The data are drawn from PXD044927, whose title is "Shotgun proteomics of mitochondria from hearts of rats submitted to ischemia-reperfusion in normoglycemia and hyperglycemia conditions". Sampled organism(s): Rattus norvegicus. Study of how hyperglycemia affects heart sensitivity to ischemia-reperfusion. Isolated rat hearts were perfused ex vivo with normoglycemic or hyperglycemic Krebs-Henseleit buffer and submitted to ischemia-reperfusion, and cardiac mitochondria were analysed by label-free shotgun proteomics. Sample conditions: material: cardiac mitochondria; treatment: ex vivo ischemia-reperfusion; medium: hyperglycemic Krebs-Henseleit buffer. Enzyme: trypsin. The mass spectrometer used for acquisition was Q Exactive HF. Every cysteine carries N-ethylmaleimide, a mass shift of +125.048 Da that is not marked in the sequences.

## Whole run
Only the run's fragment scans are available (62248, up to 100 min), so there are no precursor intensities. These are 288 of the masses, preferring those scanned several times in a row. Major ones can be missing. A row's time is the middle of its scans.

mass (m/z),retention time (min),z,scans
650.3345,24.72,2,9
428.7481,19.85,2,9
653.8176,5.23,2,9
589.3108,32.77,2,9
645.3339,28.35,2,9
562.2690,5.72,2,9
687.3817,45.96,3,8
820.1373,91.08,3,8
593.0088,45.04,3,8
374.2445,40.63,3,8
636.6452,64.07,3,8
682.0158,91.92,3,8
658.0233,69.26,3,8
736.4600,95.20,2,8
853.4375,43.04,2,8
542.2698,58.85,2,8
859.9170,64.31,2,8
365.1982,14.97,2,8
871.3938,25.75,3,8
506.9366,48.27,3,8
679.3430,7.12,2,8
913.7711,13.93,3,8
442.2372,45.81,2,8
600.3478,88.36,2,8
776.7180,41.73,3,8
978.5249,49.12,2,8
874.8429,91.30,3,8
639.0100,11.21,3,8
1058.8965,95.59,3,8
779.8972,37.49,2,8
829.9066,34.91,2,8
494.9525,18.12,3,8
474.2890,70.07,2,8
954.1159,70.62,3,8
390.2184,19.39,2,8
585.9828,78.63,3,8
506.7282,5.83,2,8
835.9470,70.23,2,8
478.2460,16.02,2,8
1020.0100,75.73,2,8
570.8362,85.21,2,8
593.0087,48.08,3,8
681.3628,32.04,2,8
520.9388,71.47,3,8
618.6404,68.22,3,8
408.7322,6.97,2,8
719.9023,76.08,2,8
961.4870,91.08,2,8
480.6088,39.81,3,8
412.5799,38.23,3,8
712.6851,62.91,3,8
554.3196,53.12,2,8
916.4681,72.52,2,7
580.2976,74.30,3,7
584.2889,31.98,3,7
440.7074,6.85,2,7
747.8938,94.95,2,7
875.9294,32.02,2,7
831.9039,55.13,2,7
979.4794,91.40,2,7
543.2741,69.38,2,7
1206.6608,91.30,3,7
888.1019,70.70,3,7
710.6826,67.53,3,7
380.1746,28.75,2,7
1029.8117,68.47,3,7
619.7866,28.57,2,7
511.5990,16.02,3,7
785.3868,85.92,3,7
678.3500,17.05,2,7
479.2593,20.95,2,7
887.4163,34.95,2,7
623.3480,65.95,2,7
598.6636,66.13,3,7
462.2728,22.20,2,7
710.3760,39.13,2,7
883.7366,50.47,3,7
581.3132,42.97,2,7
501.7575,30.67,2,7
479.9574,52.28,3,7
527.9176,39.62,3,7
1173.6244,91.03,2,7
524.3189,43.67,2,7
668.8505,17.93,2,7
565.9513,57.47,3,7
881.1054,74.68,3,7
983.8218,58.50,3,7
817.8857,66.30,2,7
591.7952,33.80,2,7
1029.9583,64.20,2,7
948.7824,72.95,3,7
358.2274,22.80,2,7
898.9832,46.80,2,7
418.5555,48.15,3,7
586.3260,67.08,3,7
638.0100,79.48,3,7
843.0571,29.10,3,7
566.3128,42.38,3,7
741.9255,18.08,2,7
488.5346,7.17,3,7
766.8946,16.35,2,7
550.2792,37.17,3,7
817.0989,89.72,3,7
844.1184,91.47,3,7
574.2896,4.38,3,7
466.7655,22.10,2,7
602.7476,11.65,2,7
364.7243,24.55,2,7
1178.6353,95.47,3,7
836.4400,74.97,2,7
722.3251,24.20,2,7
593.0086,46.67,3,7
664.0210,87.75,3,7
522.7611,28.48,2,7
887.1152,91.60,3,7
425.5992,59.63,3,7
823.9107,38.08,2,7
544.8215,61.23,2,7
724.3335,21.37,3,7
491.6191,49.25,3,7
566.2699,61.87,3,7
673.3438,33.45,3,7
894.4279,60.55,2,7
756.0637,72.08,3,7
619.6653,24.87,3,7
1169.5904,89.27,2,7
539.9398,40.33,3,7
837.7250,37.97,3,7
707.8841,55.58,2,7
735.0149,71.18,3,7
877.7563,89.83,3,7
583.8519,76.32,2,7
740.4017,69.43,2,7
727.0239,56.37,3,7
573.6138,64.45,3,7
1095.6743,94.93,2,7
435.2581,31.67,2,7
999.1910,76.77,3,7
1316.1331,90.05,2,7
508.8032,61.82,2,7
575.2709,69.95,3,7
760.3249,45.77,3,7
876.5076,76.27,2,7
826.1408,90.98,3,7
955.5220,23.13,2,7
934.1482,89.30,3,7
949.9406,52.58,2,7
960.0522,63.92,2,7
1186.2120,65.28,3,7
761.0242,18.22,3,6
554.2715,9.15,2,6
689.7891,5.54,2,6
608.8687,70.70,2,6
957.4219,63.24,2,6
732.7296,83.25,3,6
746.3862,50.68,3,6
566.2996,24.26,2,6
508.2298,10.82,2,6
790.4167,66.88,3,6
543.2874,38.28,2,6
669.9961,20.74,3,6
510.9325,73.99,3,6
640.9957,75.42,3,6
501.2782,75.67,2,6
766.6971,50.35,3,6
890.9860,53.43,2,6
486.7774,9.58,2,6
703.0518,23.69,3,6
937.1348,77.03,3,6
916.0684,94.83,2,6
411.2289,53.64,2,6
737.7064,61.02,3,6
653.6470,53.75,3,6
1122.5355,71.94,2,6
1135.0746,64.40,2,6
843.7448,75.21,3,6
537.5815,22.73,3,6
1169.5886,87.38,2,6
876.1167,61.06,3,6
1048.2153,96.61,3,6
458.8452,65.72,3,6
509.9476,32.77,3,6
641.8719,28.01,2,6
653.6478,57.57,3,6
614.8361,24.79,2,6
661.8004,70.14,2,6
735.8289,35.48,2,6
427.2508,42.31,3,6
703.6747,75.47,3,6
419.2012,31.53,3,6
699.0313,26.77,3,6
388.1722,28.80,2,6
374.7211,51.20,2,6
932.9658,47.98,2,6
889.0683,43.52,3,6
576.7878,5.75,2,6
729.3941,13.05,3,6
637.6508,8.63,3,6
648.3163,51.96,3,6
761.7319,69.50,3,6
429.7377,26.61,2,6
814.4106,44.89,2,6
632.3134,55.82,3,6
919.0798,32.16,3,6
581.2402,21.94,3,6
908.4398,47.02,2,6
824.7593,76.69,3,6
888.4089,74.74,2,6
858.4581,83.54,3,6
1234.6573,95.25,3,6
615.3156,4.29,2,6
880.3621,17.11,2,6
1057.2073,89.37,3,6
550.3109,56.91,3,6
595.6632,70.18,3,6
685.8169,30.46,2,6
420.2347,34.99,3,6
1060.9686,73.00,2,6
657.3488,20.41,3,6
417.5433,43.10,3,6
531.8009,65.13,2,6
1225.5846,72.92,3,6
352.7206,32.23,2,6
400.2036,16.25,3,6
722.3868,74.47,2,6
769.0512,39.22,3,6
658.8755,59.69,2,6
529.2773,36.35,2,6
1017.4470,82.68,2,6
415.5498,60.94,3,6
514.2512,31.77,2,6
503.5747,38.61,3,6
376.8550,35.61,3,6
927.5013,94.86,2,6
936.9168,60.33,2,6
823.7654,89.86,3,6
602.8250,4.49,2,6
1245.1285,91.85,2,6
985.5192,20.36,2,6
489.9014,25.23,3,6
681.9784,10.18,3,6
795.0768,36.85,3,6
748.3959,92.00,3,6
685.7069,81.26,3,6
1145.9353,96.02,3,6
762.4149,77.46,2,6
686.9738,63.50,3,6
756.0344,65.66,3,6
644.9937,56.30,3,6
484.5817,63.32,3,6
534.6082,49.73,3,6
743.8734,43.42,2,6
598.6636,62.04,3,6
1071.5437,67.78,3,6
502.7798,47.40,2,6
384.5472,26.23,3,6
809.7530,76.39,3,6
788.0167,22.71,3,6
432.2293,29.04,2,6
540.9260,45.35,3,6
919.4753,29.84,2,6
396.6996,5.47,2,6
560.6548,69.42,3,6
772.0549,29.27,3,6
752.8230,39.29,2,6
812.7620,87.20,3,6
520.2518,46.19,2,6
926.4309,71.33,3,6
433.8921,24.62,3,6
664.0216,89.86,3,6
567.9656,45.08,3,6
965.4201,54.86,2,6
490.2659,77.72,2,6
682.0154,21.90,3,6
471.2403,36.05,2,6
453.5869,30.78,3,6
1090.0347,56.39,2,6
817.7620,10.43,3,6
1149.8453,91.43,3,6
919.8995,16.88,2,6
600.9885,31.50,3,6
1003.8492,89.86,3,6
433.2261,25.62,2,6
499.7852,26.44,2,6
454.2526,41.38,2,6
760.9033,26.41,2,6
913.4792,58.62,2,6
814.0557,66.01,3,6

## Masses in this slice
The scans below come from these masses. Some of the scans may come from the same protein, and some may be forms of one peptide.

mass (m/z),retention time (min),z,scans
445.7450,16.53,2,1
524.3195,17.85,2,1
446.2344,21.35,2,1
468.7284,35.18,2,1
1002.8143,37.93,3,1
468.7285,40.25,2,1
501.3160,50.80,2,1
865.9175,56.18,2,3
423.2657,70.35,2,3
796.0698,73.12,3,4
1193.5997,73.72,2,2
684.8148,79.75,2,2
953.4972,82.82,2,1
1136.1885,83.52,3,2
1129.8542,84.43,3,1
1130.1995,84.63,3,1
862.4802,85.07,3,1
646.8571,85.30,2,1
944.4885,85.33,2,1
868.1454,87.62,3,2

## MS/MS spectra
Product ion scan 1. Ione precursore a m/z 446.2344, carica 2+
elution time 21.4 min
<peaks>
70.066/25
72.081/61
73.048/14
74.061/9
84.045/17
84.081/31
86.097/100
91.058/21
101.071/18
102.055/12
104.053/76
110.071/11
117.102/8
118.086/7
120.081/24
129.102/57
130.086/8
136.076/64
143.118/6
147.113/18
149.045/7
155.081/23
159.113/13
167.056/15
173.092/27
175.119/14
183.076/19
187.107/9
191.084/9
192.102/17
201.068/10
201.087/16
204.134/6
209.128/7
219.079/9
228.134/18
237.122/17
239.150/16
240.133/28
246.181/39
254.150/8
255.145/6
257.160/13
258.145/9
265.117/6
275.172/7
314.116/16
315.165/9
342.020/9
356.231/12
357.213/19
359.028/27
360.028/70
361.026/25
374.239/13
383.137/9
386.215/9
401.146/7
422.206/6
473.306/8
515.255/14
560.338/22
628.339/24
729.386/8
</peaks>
Candidate peptides:
#1 EAMSVQKV - 99%
Explained peaks: 72.081 Imm-V, 84.045 Imm-E-H2O, 84.081 Imm-K-NH3, 101.071 Imm-Q, 102.055 a1, 104.053 Imm-M, 118.086 y1, 173.092 a2, 183.076 b2-H2O, 201.087 b2, 246.181 y2, 314.116 b3-H2O, 315.165 int SVQ, 356.231 y3-H2O, 357.213 y3-NH3, 374.239 y3, 401.146 b4-H2O, 473.306 y4, 560.338 y5

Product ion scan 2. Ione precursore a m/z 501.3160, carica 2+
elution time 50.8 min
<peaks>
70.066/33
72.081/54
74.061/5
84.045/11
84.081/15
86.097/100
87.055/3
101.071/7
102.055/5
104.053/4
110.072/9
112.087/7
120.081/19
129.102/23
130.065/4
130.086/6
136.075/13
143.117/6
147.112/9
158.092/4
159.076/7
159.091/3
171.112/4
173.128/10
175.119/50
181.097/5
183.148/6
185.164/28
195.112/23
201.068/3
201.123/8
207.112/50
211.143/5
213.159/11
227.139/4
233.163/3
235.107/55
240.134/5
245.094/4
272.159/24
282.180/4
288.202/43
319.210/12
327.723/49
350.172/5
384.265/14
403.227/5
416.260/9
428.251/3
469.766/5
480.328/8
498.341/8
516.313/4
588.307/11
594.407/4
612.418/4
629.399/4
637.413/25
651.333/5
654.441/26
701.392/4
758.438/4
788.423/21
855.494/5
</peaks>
Candidate peptides:
#1 SFLPLLRR - 90%
Explained peaks: 70.066 Imm-P, 86.097 Imm-L/I, 112.087 Imm-R-NH3, 120.081 Imm-F, 158.092 y1-NH3, 175.119 y1, 183.148 int LP-CO, 207.112 a2, 211.143 int LP, 235.107 b2, 319.210 y5-NH3++, 327.723 y5++, 384.265 y6++, 480.328 int PLLR, 637.413 y5-NH3, 654.441 y5
Probably co-isolated: M[+15.9949]PELIDIR (2+), giving 245.094 b2, 288.202 y2, 403.227 y3, 516.313 y4, 629.399 y5, 758.438 y6, 855.494 y7

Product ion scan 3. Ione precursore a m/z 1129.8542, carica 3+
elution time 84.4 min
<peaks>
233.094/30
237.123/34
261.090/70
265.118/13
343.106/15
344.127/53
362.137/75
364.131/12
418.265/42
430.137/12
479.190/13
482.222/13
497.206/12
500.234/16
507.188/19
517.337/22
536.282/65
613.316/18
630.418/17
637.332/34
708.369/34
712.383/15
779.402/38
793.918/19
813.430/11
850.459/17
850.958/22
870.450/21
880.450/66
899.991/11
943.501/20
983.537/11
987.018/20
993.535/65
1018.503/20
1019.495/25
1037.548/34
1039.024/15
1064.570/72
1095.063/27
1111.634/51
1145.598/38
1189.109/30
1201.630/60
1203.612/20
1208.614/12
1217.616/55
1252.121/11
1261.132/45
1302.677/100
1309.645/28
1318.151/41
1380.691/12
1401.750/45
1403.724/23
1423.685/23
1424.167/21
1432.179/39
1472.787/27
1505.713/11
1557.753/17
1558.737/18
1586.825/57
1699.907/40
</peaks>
Candidate peptides:
#1 METYCNSGSTDTSSVINAVTHALTAATPYTR - 99%
Explained peaks: 233.094 a2, 237.123 int TY-CO, 261.090 b2, 265.118 int TY, 343.106 int CN, 344.127 b3-H2O, 362.137 b3, 430.137 int CNS, 507.188 b4-H2O, 536.282 y4, 637.332 y5, 708.369 y6, 779.402 y7, 793.918 y15++, 850.459 y16++, 850.958 y16++ 13C, 880.450 y8, 899.991 y17++, 943.501 y18++, 987.018 y19++, 993.535 y9, 1037.548 y20++, 1064.570 y10, 1095.063 y21++, 1145.598 y22++, 1189.109 y23++, 1201.630 y11, 1208.614 y24-H2O++, 1217.616 y24++, 1252.121 y25-H2O++, 1261.132 y25++, 1302.677 y12, 1309.645 y26-NH3++, 1318.151 y26++, 1401.750 y13, 1432.179 y27++, 1472.787 y14, 1586.825 y15, 1699.907 y16

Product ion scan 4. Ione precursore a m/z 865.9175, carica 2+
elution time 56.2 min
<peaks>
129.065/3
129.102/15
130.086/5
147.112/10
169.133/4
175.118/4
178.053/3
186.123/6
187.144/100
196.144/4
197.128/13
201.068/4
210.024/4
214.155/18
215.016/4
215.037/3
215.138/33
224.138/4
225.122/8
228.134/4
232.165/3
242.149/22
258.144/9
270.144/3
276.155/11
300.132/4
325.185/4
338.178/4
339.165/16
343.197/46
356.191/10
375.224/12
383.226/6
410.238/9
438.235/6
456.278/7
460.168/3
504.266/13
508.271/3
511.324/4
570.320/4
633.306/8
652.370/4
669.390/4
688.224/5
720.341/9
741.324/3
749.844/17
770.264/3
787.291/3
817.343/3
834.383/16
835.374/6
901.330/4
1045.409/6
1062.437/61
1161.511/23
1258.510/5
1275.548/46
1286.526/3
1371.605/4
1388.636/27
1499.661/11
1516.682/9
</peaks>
Candidate peptides:
#1 TIQLNVCNSEEVEK - 99%
Explained peaks: 129.102 y1-H2O, 130.086 y1-NH3, 147.112 y1, 187.144 a2, 197.128 b2-H2O, 214.155 int IQ-CO, 215.138 b2, 228.134 int LN, 242.149 int IQ, 258.144 y2-H2O, 276.155 y2, 325.185 b3-H2O, 343.197 b3, 356.191 int QLN, 375.224 y3, 456.278 b4, 460.168 int NSEE, 504.266 y4, 570.320 b5, 633.306 y5, 652.370 b6-NH3, 669.390 b6, 720.341 y6, 749.844 y12-H2O++, 834.383 y7, 1045.409 y8-NH3, 1062.437 y8, 1161.511 y9, 1258.510 y10-NH3, 1275.548 y10, 1371.605 y11-NH3, 1388.636 y11, 1499.661 y12-NH3, 1516.682 y12

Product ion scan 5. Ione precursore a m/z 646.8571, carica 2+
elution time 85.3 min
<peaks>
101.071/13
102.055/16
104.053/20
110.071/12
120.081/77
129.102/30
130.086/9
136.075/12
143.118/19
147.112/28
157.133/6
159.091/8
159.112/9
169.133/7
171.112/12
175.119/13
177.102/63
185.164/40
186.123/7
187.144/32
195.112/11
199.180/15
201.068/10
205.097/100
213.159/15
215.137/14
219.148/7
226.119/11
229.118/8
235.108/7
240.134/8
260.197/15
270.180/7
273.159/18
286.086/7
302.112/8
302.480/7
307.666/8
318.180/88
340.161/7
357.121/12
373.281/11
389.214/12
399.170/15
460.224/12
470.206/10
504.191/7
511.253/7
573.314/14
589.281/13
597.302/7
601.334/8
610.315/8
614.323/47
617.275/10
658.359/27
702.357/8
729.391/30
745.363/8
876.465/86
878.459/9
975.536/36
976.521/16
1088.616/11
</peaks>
Candidate peptides:
#1 GFLVFAGCLLK - 99%
Explained peaks: 120.081 Imm-F, 129.102 y1-H2O, 130.086 y1-NH3, 147.112 y1, 177.102 a2, 185.164 int LV-CO, 205.097 b2, 213.159 int LV, 260.197 y2, 286.086 int GC, 318.180 b3, 357.121 int AGC, 373.281 y3, 399.170 int GCL, 470.206 int AGCL, 504.191 int FAGC, 601.334 y4, 658.359 y5, 729.391 y6, 876.465 y7, 975.536 y8, 1088.616 y9

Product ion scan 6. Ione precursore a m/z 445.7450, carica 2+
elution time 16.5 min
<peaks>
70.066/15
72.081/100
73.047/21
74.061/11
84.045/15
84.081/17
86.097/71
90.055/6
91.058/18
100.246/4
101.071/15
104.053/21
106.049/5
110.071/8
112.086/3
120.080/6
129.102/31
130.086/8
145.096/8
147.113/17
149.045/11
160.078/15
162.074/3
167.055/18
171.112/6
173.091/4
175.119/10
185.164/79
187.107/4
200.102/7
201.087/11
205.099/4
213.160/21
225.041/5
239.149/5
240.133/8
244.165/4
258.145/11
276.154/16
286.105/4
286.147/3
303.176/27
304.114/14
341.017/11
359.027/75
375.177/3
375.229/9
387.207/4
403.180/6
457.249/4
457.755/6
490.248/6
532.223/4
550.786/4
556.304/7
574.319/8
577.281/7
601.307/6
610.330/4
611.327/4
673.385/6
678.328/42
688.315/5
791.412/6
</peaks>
Candidate peptides:
#1 VLTSDVEK - 99%
Explained peaks: 72.081 Imm-V, 74.061 Imm-T, 84.045 Imm-E-H2O, 84.081 Imm-K-NH3, 86.097 Imm-L/I, 129.102 y1-H2O, 130.086 y1-NH3, 147.113 y1, 185.164 a2, 213.160 b2, 258.145 y2-H2O, 276.154 y2, 286.105 int TSD-H2O, 304.114 int TSD, 387.207 y7-H2O++, 403.180 int TSDV, 490.248 y4, 577.281 y5, 678.328 y6, 791.412 y7

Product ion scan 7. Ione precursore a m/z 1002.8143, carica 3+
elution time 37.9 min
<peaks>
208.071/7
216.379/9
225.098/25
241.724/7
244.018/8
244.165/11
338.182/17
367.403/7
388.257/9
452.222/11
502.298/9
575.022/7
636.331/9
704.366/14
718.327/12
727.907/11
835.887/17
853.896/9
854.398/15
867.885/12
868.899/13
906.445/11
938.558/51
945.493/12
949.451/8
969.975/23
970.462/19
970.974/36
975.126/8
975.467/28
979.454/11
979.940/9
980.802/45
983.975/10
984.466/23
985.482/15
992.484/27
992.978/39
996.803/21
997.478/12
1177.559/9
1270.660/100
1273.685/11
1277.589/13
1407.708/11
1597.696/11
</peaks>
Candidate peptides:
#1 SHLNHEKEM[+15.9949]FAQEHPEVNSLEEVVR via the M+2 peak - 90%
Explained peaks: 225.098 b2, 338.182 b3, 452.222 b4, 502.298 y4, 704.366 y12++, 718.327 b6, 867.885 b14++, 945.493 y8, 975.467 b8, 1270.660 y11, 1407.708 y12, 1597.696 b13

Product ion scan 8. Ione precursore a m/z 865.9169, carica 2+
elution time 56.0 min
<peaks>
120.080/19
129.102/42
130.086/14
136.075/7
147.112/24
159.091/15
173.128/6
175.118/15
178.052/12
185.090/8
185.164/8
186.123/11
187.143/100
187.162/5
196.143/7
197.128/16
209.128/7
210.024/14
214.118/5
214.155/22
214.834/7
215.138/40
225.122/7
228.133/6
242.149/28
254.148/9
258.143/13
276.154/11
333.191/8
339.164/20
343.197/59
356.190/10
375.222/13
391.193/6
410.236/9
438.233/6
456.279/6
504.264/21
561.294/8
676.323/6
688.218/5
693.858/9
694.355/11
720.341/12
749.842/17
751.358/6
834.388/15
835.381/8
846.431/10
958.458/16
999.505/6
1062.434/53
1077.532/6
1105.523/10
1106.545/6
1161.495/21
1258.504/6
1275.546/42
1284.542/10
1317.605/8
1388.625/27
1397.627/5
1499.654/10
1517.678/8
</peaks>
The same precursor as scan 4 and at about the same time. Recurring here: that scan's y3, y4, y6, y7, y8, y9, y10 and y11.
Candidate peptides:
#1 TIQLNVCNSEEVEK - 99%
Explained peaks: 129.102 y1-H2O, 130.086 y1-NH3, 147.112 y1, 186.123 int NV-CO, 187.143 a2, 197.128 b2-H2O, 214.118 int NV, 214.155 int IQ-CO, 215.138 b2, 228.133 int LN, 242.149 int IQ, 258.143 y2-H2O, 276.154 y2, 343.197 b3, 356.190 int QLN, 375.222 y3, 456.279 b4, 504.264 y4, 720.341 y6, 749.842 y12-H2O++, 834.388 y7, 1062.434 y8, 1161.495 y9, 1275.546 y10, 1388.625 y11, 1499.654 y12-NH3

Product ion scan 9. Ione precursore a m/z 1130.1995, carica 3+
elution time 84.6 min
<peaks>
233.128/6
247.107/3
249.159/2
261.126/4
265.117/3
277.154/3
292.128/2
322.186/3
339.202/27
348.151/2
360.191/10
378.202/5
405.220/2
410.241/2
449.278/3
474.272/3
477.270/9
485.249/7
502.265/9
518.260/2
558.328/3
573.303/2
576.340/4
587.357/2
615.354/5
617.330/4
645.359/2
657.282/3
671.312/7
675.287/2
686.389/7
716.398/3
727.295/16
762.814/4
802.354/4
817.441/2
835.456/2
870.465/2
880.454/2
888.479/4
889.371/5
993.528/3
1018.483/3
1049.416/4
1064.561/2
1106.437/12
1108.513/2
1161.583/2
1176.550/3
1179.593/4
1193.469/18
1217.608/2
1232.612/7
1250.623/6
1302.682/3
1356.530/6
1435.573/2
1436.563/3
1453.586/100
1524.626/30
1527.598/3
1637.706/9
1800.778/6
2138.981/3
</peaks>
Candidate peptides:
#1 METYCNSGSTDTSSVINAVTHALTAATPYTR via the M+1 peak - 55%
Explained peaks: 518.260 y4-H2O, 880.454 y8, 993.528 y9, 1064.561 y10, 1217.608 y24++, 1302.682 y12

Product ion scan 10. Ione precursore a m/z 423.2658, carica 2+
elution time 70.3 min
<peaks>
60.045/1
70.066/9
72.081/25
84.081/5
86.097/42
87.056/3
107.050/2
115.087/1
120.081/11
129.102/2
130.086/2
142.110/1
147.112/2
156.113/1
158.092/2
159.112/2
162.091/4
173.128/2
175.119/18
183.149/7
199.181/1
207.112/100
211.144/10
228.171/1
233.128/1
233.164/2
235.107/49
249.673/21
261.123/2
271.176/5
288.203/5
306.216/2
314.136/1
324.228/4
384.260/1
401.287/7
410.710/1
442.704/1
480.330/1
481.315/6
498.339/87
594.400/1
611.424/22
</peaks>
Relative to scan 2, this peptide measures about 156.10 Da lighter. Recurring here: that scan's b2 and y1. Moved by the same mass, divided by the ion's charge: that scan's y5 to 498.339 (y4 here), y5++ to 249.673 (y4++ here), y6++ to 306.216 (y5++ here).
Candidate peptides:
#1 SFLPLLR - 99%
Explained peaks: 60.045 a1, 70.066 Imm-P, 86.097 Imm-L/I, 120.081 Imm-F, 158.092 y1-NH3, 175.119 y1, 183.149 int LP-CO, 207.112 a2, 211.144 int LP, 235.107 b2, 249.673 y4++, 271.176 y2-NH3, 288.203 y2, 306.216 y5++, 324.228 int LPL, 384.260 y3-NH3, 401.287 y3, 480.330 y4-H2O, 481.315 y4-NH3, 498.339 y4, 594.400 y5-NH3, 611.424 y5

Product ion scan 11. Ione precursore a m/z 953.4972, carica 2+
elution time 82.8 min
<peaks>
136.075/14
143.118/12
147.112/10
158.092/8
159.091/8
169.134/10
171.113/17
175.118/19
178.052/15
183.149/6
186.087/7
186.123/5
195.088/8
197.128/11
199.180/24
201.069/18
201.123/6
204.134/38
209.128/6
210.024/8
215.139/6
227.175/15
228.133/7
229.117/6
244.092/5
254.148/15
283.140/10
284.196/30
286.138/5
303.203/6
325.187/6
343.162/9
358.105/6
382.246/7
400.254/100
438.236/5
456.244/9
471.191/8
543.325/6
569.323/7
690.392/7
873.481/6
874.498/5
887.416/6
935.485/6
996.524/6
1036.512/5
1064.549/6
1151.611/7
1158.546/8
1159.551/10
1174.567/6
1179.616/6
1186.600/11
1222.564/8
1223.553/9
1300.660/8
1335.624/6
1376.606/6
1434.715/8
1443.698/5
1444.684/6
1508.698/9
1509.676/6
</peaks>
Candidate peptides:
#1 ILGLGDLGCYGM[+15.9949]GIPVGK via the M+2 peak - 90%
Explained peaks: 136.075 Imm-Y, 147.112 y1, 186.123 y2-H2O, 199.180 a2, 204.134 y2, 227.175 b2, 228.133 int GLG, 254.148 int PVG, 284.196 b3, 286.138 int LGD, 303.203 y3, 343.162 int GLGD, 382.246 y4-H2O, 400.254 y4, 569.323 b6, 873.481 y9-CH4SO, 1222.564 y11, 1443.698 y14-CH4SO

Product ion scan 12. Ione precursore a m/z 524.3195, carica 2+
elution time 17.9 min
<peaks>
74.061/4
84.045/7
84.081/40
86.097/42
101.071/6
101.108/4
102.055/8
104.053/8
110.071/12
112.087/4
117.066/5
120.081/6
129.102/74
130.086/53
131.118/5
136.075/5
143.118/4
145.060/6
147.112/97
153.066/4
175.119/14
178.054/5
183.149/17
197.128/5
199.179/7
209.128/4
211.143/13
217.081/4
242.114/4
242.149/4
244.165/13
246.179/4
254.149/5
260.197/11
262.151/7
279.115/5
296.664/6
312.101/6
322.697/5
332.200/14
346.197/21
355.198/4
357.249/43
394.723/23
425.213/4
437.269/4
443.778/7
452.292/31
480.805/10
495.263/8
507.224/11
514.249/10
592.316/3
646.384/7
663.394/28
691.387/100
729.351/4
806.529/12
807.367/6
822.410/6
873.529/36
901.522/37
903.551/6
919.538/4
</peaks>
Candidate peptides:
#1 SGPPRPVPLK - 99%
Explained peaks: 84.081 Imm-K-NH3, 86.097 Imm-L/I, 101.108 Imm-K, 112.087 Imm-R-NH3, 117.066 a2, 129.102 y1-H2O, 130.086 y1-NH3, 145.060 b2, 147.112 y1, 183.149 int PL-CO, 197.128 int PV, 211.143 int PL, 242.114 b3, 260.197 y2, 296.664 b6++, 346.197 b7++, 357.249 y3, 394.723 b8++, 443.778 y8-NH3++, 452.292 y8++, 480.805 y9++, 495.263 b5, 592.316 b6, 663.394 a7, 691.387 b7, 806.529 y7, 873.529 a9, 901.522 b9

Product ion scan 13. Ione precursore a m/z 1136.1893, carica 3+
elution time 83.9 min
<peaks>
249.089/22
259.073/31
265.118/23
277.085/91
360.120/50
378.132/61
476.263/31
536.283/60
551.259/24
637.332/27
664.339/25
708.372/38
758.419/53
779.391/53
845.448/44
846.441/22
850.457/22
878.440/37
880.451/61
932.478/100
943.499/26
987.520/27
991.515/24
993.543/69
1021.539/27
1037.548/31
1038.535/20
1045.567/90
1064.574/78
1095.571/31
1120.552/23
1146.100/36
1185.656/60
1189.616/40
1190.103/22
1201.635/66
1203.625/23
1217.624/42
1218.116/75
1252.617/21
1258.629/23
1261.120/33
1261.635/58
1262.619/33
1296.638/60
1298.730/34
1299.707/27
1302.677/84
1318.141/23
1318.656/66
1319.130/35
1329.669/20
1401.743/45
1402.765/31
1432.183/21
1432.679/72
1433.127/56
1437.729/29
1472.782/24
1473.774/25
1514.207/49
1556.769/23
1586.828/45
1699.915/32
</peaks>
Candidate peptides:
#1 M[+15.9949]ETYCNSGSTDTSSVINAVTHALTAATPYTR via the M+3 peak - 90%
#2 M[+15.9949]ETYCN[+0.9840]SGSTDTSSVINAVTHALTAATPYTR via the M+2 peak - 5%
Explained peaks, assuming the first: 249.089 a2, 259.073 b2-H2O, 265.118 int TY, 277.085 b2, 360.120 b3-H2O, 378.132 b3, 536.283 y4, 637.332 y5, 708.372 y6, 779.391 y7, 850.457 y16++, 880.451 y8, 943.499 y18++, 993.543 y9, 1037.548 y20++, 1064.574 y10, 1201.635 y11, 1217.624 y24++, 1218.116 y24++ 13C, 1252.617 y25-NH3++, 1261.120 y25++, 1302.677 y12, 1318.141 y26++, 1401.743 y13, 1432.183 y27++, 1432.679 y27++ 13C, 1472.782 y14, 1473.774 y14 13C, 1586.828 y15, 1699.915 y16

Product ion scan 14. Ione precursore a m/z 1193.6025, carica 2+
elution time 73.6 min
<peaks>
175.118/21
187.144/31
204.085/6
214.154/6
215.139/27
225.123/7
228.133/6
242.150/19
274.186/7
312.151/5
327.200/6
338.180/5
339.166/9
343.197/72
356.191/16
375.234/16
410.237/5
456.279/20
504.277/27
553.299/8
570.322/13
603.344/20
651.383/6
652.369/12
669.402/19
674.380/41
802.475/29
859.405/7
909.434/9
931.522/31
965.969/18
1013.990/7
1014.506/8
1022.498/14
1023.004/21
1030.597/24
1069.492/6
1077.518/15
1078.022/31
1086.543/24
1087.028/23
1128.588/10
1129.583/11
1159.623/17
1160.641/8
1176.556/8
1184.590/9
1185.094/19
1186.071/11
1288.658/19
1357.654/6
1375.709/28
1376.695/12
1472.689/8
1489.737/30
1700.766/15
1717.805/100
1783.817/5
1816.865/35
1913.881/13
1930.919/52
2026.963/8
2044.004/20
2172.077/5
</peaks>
Relative to scan 4, this peptide measures about 655.37 Da heavier. The peaks in common include that scan's b2, b3, b4, b5 and b6. Shifted by that mass: scan 4's y1 to 802.475 (y7 here), y2 to 931.522 (y8 here), y3 to 1030.597 (y9 here), y4 to 1159.623 (y10 here), y5 to 1288.658 (y11 here).
Candidate peptides:
#1 TIQLNVCNSEEVEKAVETVR - 99%
Explained peaks: 175.118 y1, 187.144 a2, 214.154 int IQ-CO, 215.139 b2, 228.133 int LN, 242.150 int IQ, 274.186 y2, 327.200 int LNV, 343.197 b3, 356.191 int QLN, 375.234 y3, 456.279 b4, 504.277 y4, 553.299 b5-NH3, 570.322 b5, 603.344 y5, 651.383 b6-H2O, 652.369 b6-NH3, 669.402 b6, 674.380 y6, 802.475 y7, 859.405 y14++, 931.522 y8, 965.969 y16++, 1013.990 y17-NH3++, 1022.498 y17++, 1023.004 y17++ 13C, 1030.597 y9, 1077.518 y18-H2O++, 1078.022 y18-NH3++, 1086.543 y18++, 1159.623 y10, 1184.590 prec-H2O++, 1185.094 prec-NH3++, 1288.658 y11, 1375.709 y12, 1489.737 y13, 1700.766 y14-NH3, 1717.805 y14, 1816.865 y15, 1913.881 y16-NH3, 1930.919 y16, 2026.963 y17-NH3, 2044.004 y17, 2172.077 y18

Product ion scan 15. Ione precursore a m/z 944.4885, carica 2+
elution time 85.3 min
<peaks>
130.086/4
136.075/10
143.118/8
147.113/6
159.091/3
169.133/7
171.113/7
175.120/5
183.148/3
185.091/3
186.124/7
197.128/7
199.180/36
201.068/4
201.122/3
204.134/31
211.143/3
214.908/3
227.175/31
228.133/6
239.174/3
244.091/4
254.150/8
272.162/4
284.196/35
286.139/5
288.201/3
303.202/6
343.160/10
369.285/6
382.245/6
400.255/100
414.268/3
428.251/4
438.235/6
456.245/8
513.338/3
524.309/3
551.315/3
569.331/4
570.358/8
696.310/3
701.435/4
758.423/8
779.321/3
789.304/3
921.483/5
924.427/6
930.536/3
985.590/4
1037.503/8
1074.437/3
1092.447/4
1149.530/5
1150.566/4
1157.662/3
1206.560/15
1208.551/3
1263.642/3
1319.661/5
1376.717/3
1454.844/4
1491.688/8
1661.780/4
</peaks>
Candidate peptides:
#1 ILGLGDLGCYGMGIPVGK - 99%
Explained peaks: 130.086 y1-NH3, 136.075 Imm-Y, 143.118 int LG-CO, 147.113 y1, 169.133 int PV-CO, 171.113 int LG, 183.148 int IP-CO, 186.124 y2-H2O, 197.128 int PV, 199.180 a2, 204.134 y2, 211.143 int IP, 227.175 b2, 228.133 int GLG, 254.150 int PVG, 284.196 b3, 286.139 int LGD, 303.202 y3, 343.160 int GLGD, 382.245 y4-H2O, 400.255 y4, 513.338 y5, 551.315 b6-H2O, 569.331 b6, 570.358 y6, 758.423 y8, 921.483 y9, 1149.530 y10, 1206.560 y11, 1491.688 y14

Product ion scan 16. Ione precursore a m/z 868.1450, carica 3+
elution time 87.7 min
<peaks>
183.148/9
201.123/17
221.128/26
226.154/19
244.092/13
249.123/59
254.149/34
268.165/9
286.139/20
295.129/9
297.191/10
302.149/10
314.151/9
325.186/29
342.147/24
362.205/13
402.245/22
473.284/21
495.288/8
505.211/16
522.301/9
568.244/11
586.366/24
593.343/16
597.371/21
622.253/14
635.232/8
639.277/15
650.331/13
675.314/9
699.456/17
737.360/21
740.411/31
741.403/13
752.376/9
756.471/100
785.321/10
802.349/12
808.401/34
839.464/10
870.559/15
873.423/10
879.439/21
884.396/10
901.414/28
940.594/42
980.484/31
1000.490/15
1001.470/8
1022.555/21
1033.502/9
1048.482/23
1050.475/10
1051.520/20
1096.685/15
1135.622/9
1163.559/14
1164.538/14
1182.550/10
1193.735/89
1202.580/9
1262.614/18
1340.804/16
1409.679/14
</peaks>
Candidate peptides:
#1 TFIPGQGNNAYVFPGVALGIIAGGIR - 99%
Explained peaks: 221.128 a2, 249.123 b2, 254.149 int PGV, 268.165 int IPG, 302.149 int FPG, 325.186 int PGVA, 362.205 b3, 402.245 y4, 473.284 y5, 495.288 int PGVALG, 568.244 int PGQGNN, 586.366 y6, 597.371 y13++, 699.456 y7, 756.471 y8, 940.594 y10, 1000.490 b10, 1096.685 y12, 1163.559 b11, 1193.735 y13, 1262.614 b12, 1340.804 y14, 1409.679 b13

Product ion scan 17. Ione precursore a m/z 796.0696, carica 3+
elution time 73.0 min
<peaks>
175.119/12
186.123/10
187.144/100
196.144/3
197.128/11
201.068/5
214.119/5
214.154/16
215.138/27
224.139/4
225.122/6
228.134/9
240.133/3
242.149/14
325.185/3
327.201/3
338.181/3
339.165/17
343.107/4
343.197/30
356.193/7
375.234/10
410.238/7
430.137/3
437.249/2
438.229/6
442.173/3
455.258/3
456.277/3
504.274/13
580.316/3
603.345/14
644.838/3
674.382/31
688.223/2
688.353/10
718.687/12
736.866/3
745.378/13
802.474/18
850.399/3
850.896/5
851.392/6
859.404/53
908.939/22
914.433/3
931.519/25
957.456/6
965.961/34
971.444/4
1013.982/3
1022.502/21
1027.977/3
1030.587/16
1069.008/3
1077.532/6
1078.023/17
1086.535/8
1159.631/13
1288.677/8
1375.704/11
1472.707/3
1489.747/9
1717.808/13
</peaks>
Same neutral mass as scan 14, at another charge. Recurring here: that scan's y11, y12, y13, y14, y14++, y16++, y17++ and y18++.
Candidate peptides:
#1 TIQLNVCNSEEVEKAVETVR - 99%
Explained peaks: 175.119 y1, 186.123 int NV-CO, 187.144 a2, 197.128 b2-H2O, 214.119 int NV, 214.154 int IQ-CO, 215.138 b2, 228.134 int LN, 242.149 int IQ, 325.185 b3-H2O, 327.201 int LNV, 343.107 int CN, 343.197 b3, 356.193 int QLN, 375.234 y3, 430.137 int CNS, 442.173 int NVC, 455.258 int QLNV, 456.277 b4, 504.274 y4, 580.316 y10++, 603.345 y5, 644.838 y11++, 674.382 y6, 688.353 y12++, 736.866 y13-NH3++, 745.378 y13++, 802.474 y7, 850.399 y14-H2O++, 850.896 y14-NH3++, 851.392 y14-NH3++ 13C, 859.404 y14++, 908.939 y15++, 931.519 y8, 957.456 y16-NH3++, 965.961 y16++, 1013.982 y17-NH3++, 1022.502 y17++, 1030.587 y9, 1077.532 y18-H2O++, 1078.023 y18-NH3++, 1086.535 y18++, 1159.631 y10, 1288.677 y11, 1375.704 y12, 1472.707 y13-NH3, 1489.747 y13, 1717.808 y14

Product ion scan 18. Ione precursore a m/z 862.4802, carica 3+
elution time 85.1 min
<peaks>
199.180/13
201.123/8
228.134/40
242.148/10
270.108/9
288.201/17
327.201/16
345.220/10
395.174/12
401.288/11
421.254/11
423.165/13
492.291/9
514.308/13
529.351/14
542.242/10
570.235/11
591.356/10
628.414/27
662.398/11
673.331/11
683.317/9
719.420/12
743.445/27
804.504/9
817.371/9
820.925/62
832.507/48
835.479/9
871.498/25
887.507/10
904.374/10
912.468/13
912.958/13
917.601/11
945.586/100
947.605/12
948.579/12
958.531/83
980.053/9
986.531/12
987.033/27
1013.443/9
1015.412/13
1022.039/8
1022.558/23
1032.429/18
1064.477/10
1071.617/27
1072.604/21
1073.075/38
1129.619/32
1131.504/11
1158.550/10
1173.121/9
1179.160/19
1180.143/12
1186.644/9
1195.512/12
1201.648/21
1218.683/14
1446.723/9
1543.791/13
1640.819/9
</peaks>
Candidate peptides:
#1 LQLGIHGLIPPCFLSQDVQLLR - 99%
Explained peaks: 201.123 int LS, 228.134 int VQ, 242.148 b2, 288.201 y2, 401.288 y3, 421.254 int LGIH, 529.351 y4, 570.235 int PPCF, 628.414 y5, 662.398 b6, 683.317 int PPCFL, 719.420 b7, 743.445 y6, 804.504 a8, 820.925 y13++, 832.507 b8, 871.498 y7, 945.586 b9, 958.531 y8, 1022.039 y17-H2O++, 1071.617 y9, 1201.648 y10-NH3, 1218.683 y10, 1543.791 y12

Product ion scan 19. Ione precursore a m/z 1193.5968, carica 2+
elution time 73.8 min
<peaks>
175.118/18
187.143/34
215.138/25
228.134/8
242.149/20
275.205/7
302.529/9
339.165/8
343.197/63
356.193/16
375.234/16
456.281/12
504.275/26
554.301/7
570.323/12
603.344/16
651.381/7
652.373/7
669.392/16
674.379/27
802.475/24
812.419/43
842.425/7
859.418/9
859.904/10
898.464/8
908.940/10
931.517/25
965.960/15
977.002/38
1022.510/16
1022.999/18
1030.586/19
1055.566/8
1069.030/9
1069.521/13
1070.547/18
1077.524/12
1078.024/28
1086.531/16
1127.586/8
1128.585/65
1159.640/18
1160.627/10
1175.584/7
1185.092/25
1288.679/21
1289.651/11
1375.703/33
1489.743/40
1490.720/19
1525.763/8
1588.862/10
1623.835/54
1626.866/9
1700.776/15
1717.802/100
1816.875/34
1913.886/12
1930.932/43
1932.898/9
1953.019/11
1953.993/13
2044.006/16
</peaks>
The same neutral mass as scan 17, at another charge. Shared peaks include scan 17's y11, y12, y13, y14, y15++, y16++, y17++ and y18++.
Candidate peptides:
#1 TIQLNVCNSEEVEKAVETVR - 99%
Explained peaks: 175.118 y1, 187.143 a2, 215.138 b2, 228.134 int LN, 242.149 int IQ, 343.197 b3, 356.193 int QLN, 375.234 y3, 456.281 b4, 504.275 y4, 570.323 b5, 603.344 y5, 651.381 b6-H2O, 669.392 b6, 674.379 y6, 802.475 y7, 908.940 y15++, 931.517 y8, 965.960 y16++, 1022.510 y17++, 1030.586 y9, 1077.524 y18-H2O++, 1078.024 y18-NH3++, 1086.531 y18++, 1185.092 prec-NH3++, 1288.679 y11, 1375.703 y12, 1489.743 y13, 1700.776 y14-NH3, 1717.802 y14, 1816.875 y15, 1913.886 y16-NH3, 2044.006 y17

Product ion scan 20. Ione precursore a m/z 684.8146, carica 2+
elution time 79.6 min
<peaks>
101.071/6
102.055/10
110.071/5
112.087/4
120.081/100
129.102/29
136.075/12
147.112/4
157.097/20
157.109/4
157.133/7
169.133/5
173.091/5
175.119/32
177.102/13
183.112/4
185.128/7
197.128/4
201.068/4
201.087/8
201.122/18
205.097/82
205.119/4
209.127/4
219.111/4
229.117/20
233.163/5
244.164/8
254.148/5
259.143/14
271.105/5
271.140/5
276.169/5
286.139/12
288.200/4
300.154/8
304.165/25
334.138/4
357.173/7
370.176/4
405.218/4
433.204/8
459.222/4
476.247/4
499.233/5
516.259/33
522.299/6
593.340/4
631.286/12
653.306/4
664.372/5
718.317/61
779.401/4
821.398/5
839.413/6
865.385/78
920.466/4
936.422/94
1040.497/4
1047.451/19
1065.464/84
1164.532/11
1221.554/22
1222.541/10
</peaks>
Candidate peptides:
#1 FGVEAFSDCLR - 99%
Explained peaks: 102.055 Imm-E, 112.087 Imm-R-NH3, 120.081 Imm-F, 129.102 int GV-CO, 157.097 int GV, 157.109 y1-H2O, 173.091 int EA-CO, 175.119 y1, 177.102 a2, 201.087 int EA, 201.122 int VE-CO, 205.097 b2, 219.111 int AF, 229.117 int VE, 276.169 a3, 286.139 int GVE, 288.200 y2, 300.154 int VEA, 304.165 b3, 357.173 int GVEA, 433.204 b4, 499.233 y3-NH3, 516.259 y3, 631.286 y4, 718.317 y5, 865.385 y6, 936.422 y7, 1047.451 y8-H2O, 1065.464 y8, 1164.532 y9, 1221.554 y10

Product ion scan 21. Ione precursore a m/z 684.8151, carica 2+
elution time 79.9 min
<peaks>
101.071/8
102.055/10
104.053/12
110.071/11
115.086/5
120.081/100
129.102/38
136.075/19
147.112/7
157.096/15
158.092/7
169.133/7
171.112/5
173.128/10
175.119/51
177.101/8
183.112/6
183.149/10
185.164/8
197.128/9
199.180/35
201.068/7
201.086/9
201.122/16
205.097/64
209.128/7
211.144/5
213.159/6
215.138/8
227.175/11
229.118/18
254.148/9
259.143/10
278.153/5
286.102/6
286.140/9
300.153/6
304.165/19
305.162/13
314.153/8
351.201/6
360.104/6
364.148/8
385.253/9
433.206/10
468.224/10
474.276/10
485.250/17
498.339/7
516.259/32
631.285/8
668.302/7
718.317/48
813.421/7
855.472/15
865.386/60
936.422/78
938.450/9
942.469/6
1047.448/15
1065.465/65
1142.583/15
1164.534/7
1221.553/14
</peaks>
The same precursor as scan 20 and at about the same time. Shared peaks include scan 20's y3, y4, y5, y6, y7, y8, y9 and y10.
Candidate peptides:
#1 FGVEAFSDCLR - 99%
Explained peaks: 102.055 Imm-E, 120.081 Imm-F, 129.102 int GV-CO, 157.096 int GV, 158.092 y1-NH3, 175.119 y1, 177.101 a2, 201.086 int EA, 201.122 int VE-CO, 205.097 b2, 229.118 int VE, 286.140 int GVE, 300.153 int VEA, 304.165 b3, 433.206 b4, 516.259 y3, 631.285 y4, 718.317 y5, 865.386 y6, 936.422 y7, 1047.448 y8-H2O, 1065.465 y8, 1164.534 y9, 1221.553 y10

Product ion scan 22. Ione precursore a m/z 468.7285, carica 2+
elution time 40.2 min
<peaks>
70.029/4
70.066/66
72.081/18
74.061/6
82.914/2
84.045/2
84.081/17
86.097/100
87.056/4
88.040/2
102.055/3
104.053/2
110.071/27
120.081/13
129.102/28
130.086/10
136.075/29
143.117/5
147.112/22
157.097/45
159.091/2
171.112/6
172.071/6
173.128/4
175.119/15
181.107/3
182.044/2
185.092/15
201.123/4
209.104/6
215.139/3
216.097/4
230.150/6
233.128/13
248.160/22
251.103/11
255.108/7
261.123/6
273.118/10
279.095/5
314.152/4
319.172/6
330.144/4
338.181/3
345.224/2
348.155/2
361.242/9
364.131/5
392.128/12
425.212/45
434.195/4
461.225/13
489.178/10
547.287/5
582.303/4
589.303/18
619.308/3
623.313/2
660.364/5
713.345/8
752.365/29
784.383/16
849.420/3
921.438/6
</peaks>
Candidate peptides:
#1 SPYCITK - 99%
Explained peaks: 70.066 Imm-P, 74.061 Imm-T, 84.081 Imm-K-NH3, 86.097 Imm-L/I, 129.102 y1-H2O, 130.086 y1-NH3, 136.075 Imm-Y, 147.112 y1, 157.097 a2, 185.092 b2, 215.139 int IT, 230.150 y2-H2O, 233.128 int PY-CO, 248.160 y2, 261.123 int PY, 330.144 b3-H2O, 348.155 b3, 361.242 y3, 364.131 int YC-CO, 392.128 int YC, 425.212 y6++, 489.178 int PYC, 589.303 y4, 752.365 y5, 849.420 y6
Probably co-isolated: LGNTVHAMIMYR (3+), giving 171.112 b2, 175.119 y1, 338.181 y2, 582.303 y4, 713.345 y5, 784.383 y6, 921.438 y7

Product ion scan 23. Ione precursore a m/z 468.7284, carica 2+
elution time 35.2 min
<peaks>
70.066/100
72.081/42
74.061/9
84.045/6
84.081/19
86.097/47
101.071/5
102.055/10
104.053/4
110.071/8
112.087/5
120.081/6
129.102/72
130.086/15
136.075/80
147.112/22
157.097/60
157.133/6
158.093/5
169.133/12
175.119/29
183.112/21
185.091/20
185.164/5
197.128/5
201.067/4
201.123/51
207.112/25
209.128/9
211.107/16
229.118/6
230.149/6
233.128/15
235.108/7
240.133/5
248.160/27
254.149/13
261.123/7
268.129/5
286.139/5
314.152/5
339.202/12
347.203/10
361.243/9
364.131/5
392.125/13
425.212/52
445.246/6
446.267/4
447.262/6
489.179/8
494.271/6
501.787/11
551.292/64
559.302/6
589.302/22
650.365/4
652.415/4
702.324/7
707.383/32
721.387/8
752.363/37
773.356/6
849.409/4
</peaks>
Same precursor as scan 22, but 5 min earlier. The peaks in common include scan 22's b2, y1, y2, y3, y4, y5, y6 and y6++.
Candidate peptides:
#1 SPYCITK - 99%
Explained peaks: 70.066 Imm-P, 74.061 Imm-T, 84.081 Imm-K-NH3, 86.097 Imm-L/I, 129.102 y1-H2O, 130.086 y1-NH3, 136.075 Imm-Y, 147.112 y1, 157.097 a2, 185.091 b2, 230.149 y2-H2O, 233.128 int PY-CO, 248.160 y2, 261.123 int PY, 361.243 y3, 364.131 int YC-CO, 392.125 int YC, 425.212 y6++, 489.179 int PYC, 589.302 y4, 752.363 y5, 849.409 y6

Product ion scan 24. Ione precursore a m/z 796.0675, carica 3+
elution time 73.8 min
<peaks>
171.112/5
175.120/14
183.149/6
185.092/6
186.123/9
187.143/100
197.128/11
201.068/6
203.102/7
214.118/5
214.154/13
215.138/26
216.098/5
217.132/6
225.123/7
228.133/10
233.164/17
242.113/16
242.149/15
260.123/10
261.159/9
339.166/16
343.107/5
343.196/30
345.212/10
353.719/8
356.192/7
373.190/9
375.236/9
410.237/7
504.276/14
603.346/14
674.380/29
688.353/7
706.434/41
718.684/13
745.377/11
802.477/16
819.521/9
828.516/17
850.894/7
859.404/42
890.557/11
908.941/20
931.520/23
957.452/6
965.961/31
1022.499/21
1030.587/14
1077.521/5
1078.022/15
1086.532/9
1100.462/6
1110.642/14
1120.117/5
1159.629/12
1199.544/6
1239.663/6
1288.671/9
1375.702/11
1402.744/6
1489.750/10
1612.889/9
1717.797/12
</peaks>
Same neutral mass as scan 19, in a different charge state and at about the same time. Shared peaks include scan 19's y11, y12, y13, y14, y15++, y16++, y17++ and y18++.
Candidate peptides:
#1 TIQLNVCNSEEVEKAVETVR - 99%
Explained peaks: 171.112 int AV, 175.120 y1, 186.123 int NV-CO, 187.143 a2, 197.128 b2-H2O, 214.118 int NV, 214.154 int IQ-CO, 215.138 b2, 228.133 int LN, 242.149 int IQ, 343.107 int CN, 343.196 b3, 356.192 int QLN, 375.236 y3, 504.276 y4, 603.346 y5, 674.380 y6, 688.353 y12++, 745.377 y13++, 802.477 y7, 850.894 y14-NH3++, 859.404 y14++, 908.941 y15++, 931.520 y8, 957.452 y16-NH3++, 965.961 y16++, 1022.499 y17++, 1030.587 y9, 1077.521 y18-H2O++, 1078.022 y18-NH3++, 1086.532 y18++, 1159.629 y10, 1288.671 y11, 1375.702 y12, 1489.750 y13, 1717.797 y14

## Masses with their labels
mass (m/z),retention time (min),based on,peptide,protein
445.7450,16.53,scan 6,VLTSDVEK,Me3
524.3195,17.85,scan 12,SGPPRPVPLK,Me3
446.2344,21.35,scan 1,EAMSVQKV,Me3
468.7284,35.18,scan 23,SPYCITK,Bdh1
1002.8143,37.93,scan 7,SHLNHEKEM[+15.9949]FAQEHPEVNSLEEVVR via the M+2 peak,Me3
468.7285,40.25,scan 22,SPYCITK,Bdh1
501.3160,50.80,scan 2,SFLPLLRR,Bdh1
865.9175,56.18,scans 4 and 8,TIQLNVCNSEEVEK,Bdh1
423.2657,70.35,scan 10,SFLPLLR,Bdh1
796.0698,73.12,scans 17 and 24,TIQLNVCNSEEVEKAVETVR,Bdh1
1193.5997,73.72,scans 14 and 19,TIQLNVCNSEEVEKAVETVR,Bdh1
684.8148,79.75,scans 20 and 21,FGVEAFSDCLR,Bdh1
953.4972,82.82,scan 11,ILGLGDLGCYGM[+15.9949]GIPVGK via the M+2 peak,Me3
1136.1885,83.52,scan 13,M[+15.9949]ETYCNSGSTDTSSVINAVTHALTAATPYTR via the M+3 peak,Bdh1
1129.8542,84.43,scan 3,METYCNSGSTDTSSVINAVTHALTAATPYTR,Bdh1
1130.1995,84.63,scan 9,METYCNSGSTDTSSVINAVTHALTAATPYTR via the M+1 peak (uncertain),"Bdh1, if the peptide is right"
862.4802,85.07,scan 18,LQLGIHGLIPPCFLSQDVQLLR,Me3
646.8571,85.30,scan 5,GFLVFAGCLLK,Bdh1
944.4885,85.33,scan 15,ILGLGDLGCYGMGIPVGK,Me3
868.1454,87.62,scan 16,TFIPGQGNNAYVFPGVALGIIAGGIR,Me3

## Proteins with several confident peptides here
- Scans 1, 6, 7, 11, 12, 15, 16 and 18: 7 peptides of Malic enzyme (Me3, A0A0G2K4C6). These scans cover residues 38-47, 71-92, 124-131, 245-262, 434-458, 535-560 and 651-658 of its 658 residues.
- Scans 2, 3, 4, 5, 8, 10, 13, 14, 17, 19, 20, 21, 22, 23 and 24: 8 peptides of D-beta-hydroxybutyrate dehydrogenase, mitochondrial (Bdh1, P29147). These scans cover residues 79-89, 109-128, 178-185, 206-223 and 284-314 of its 343 residues. Scan 9 may belong here too.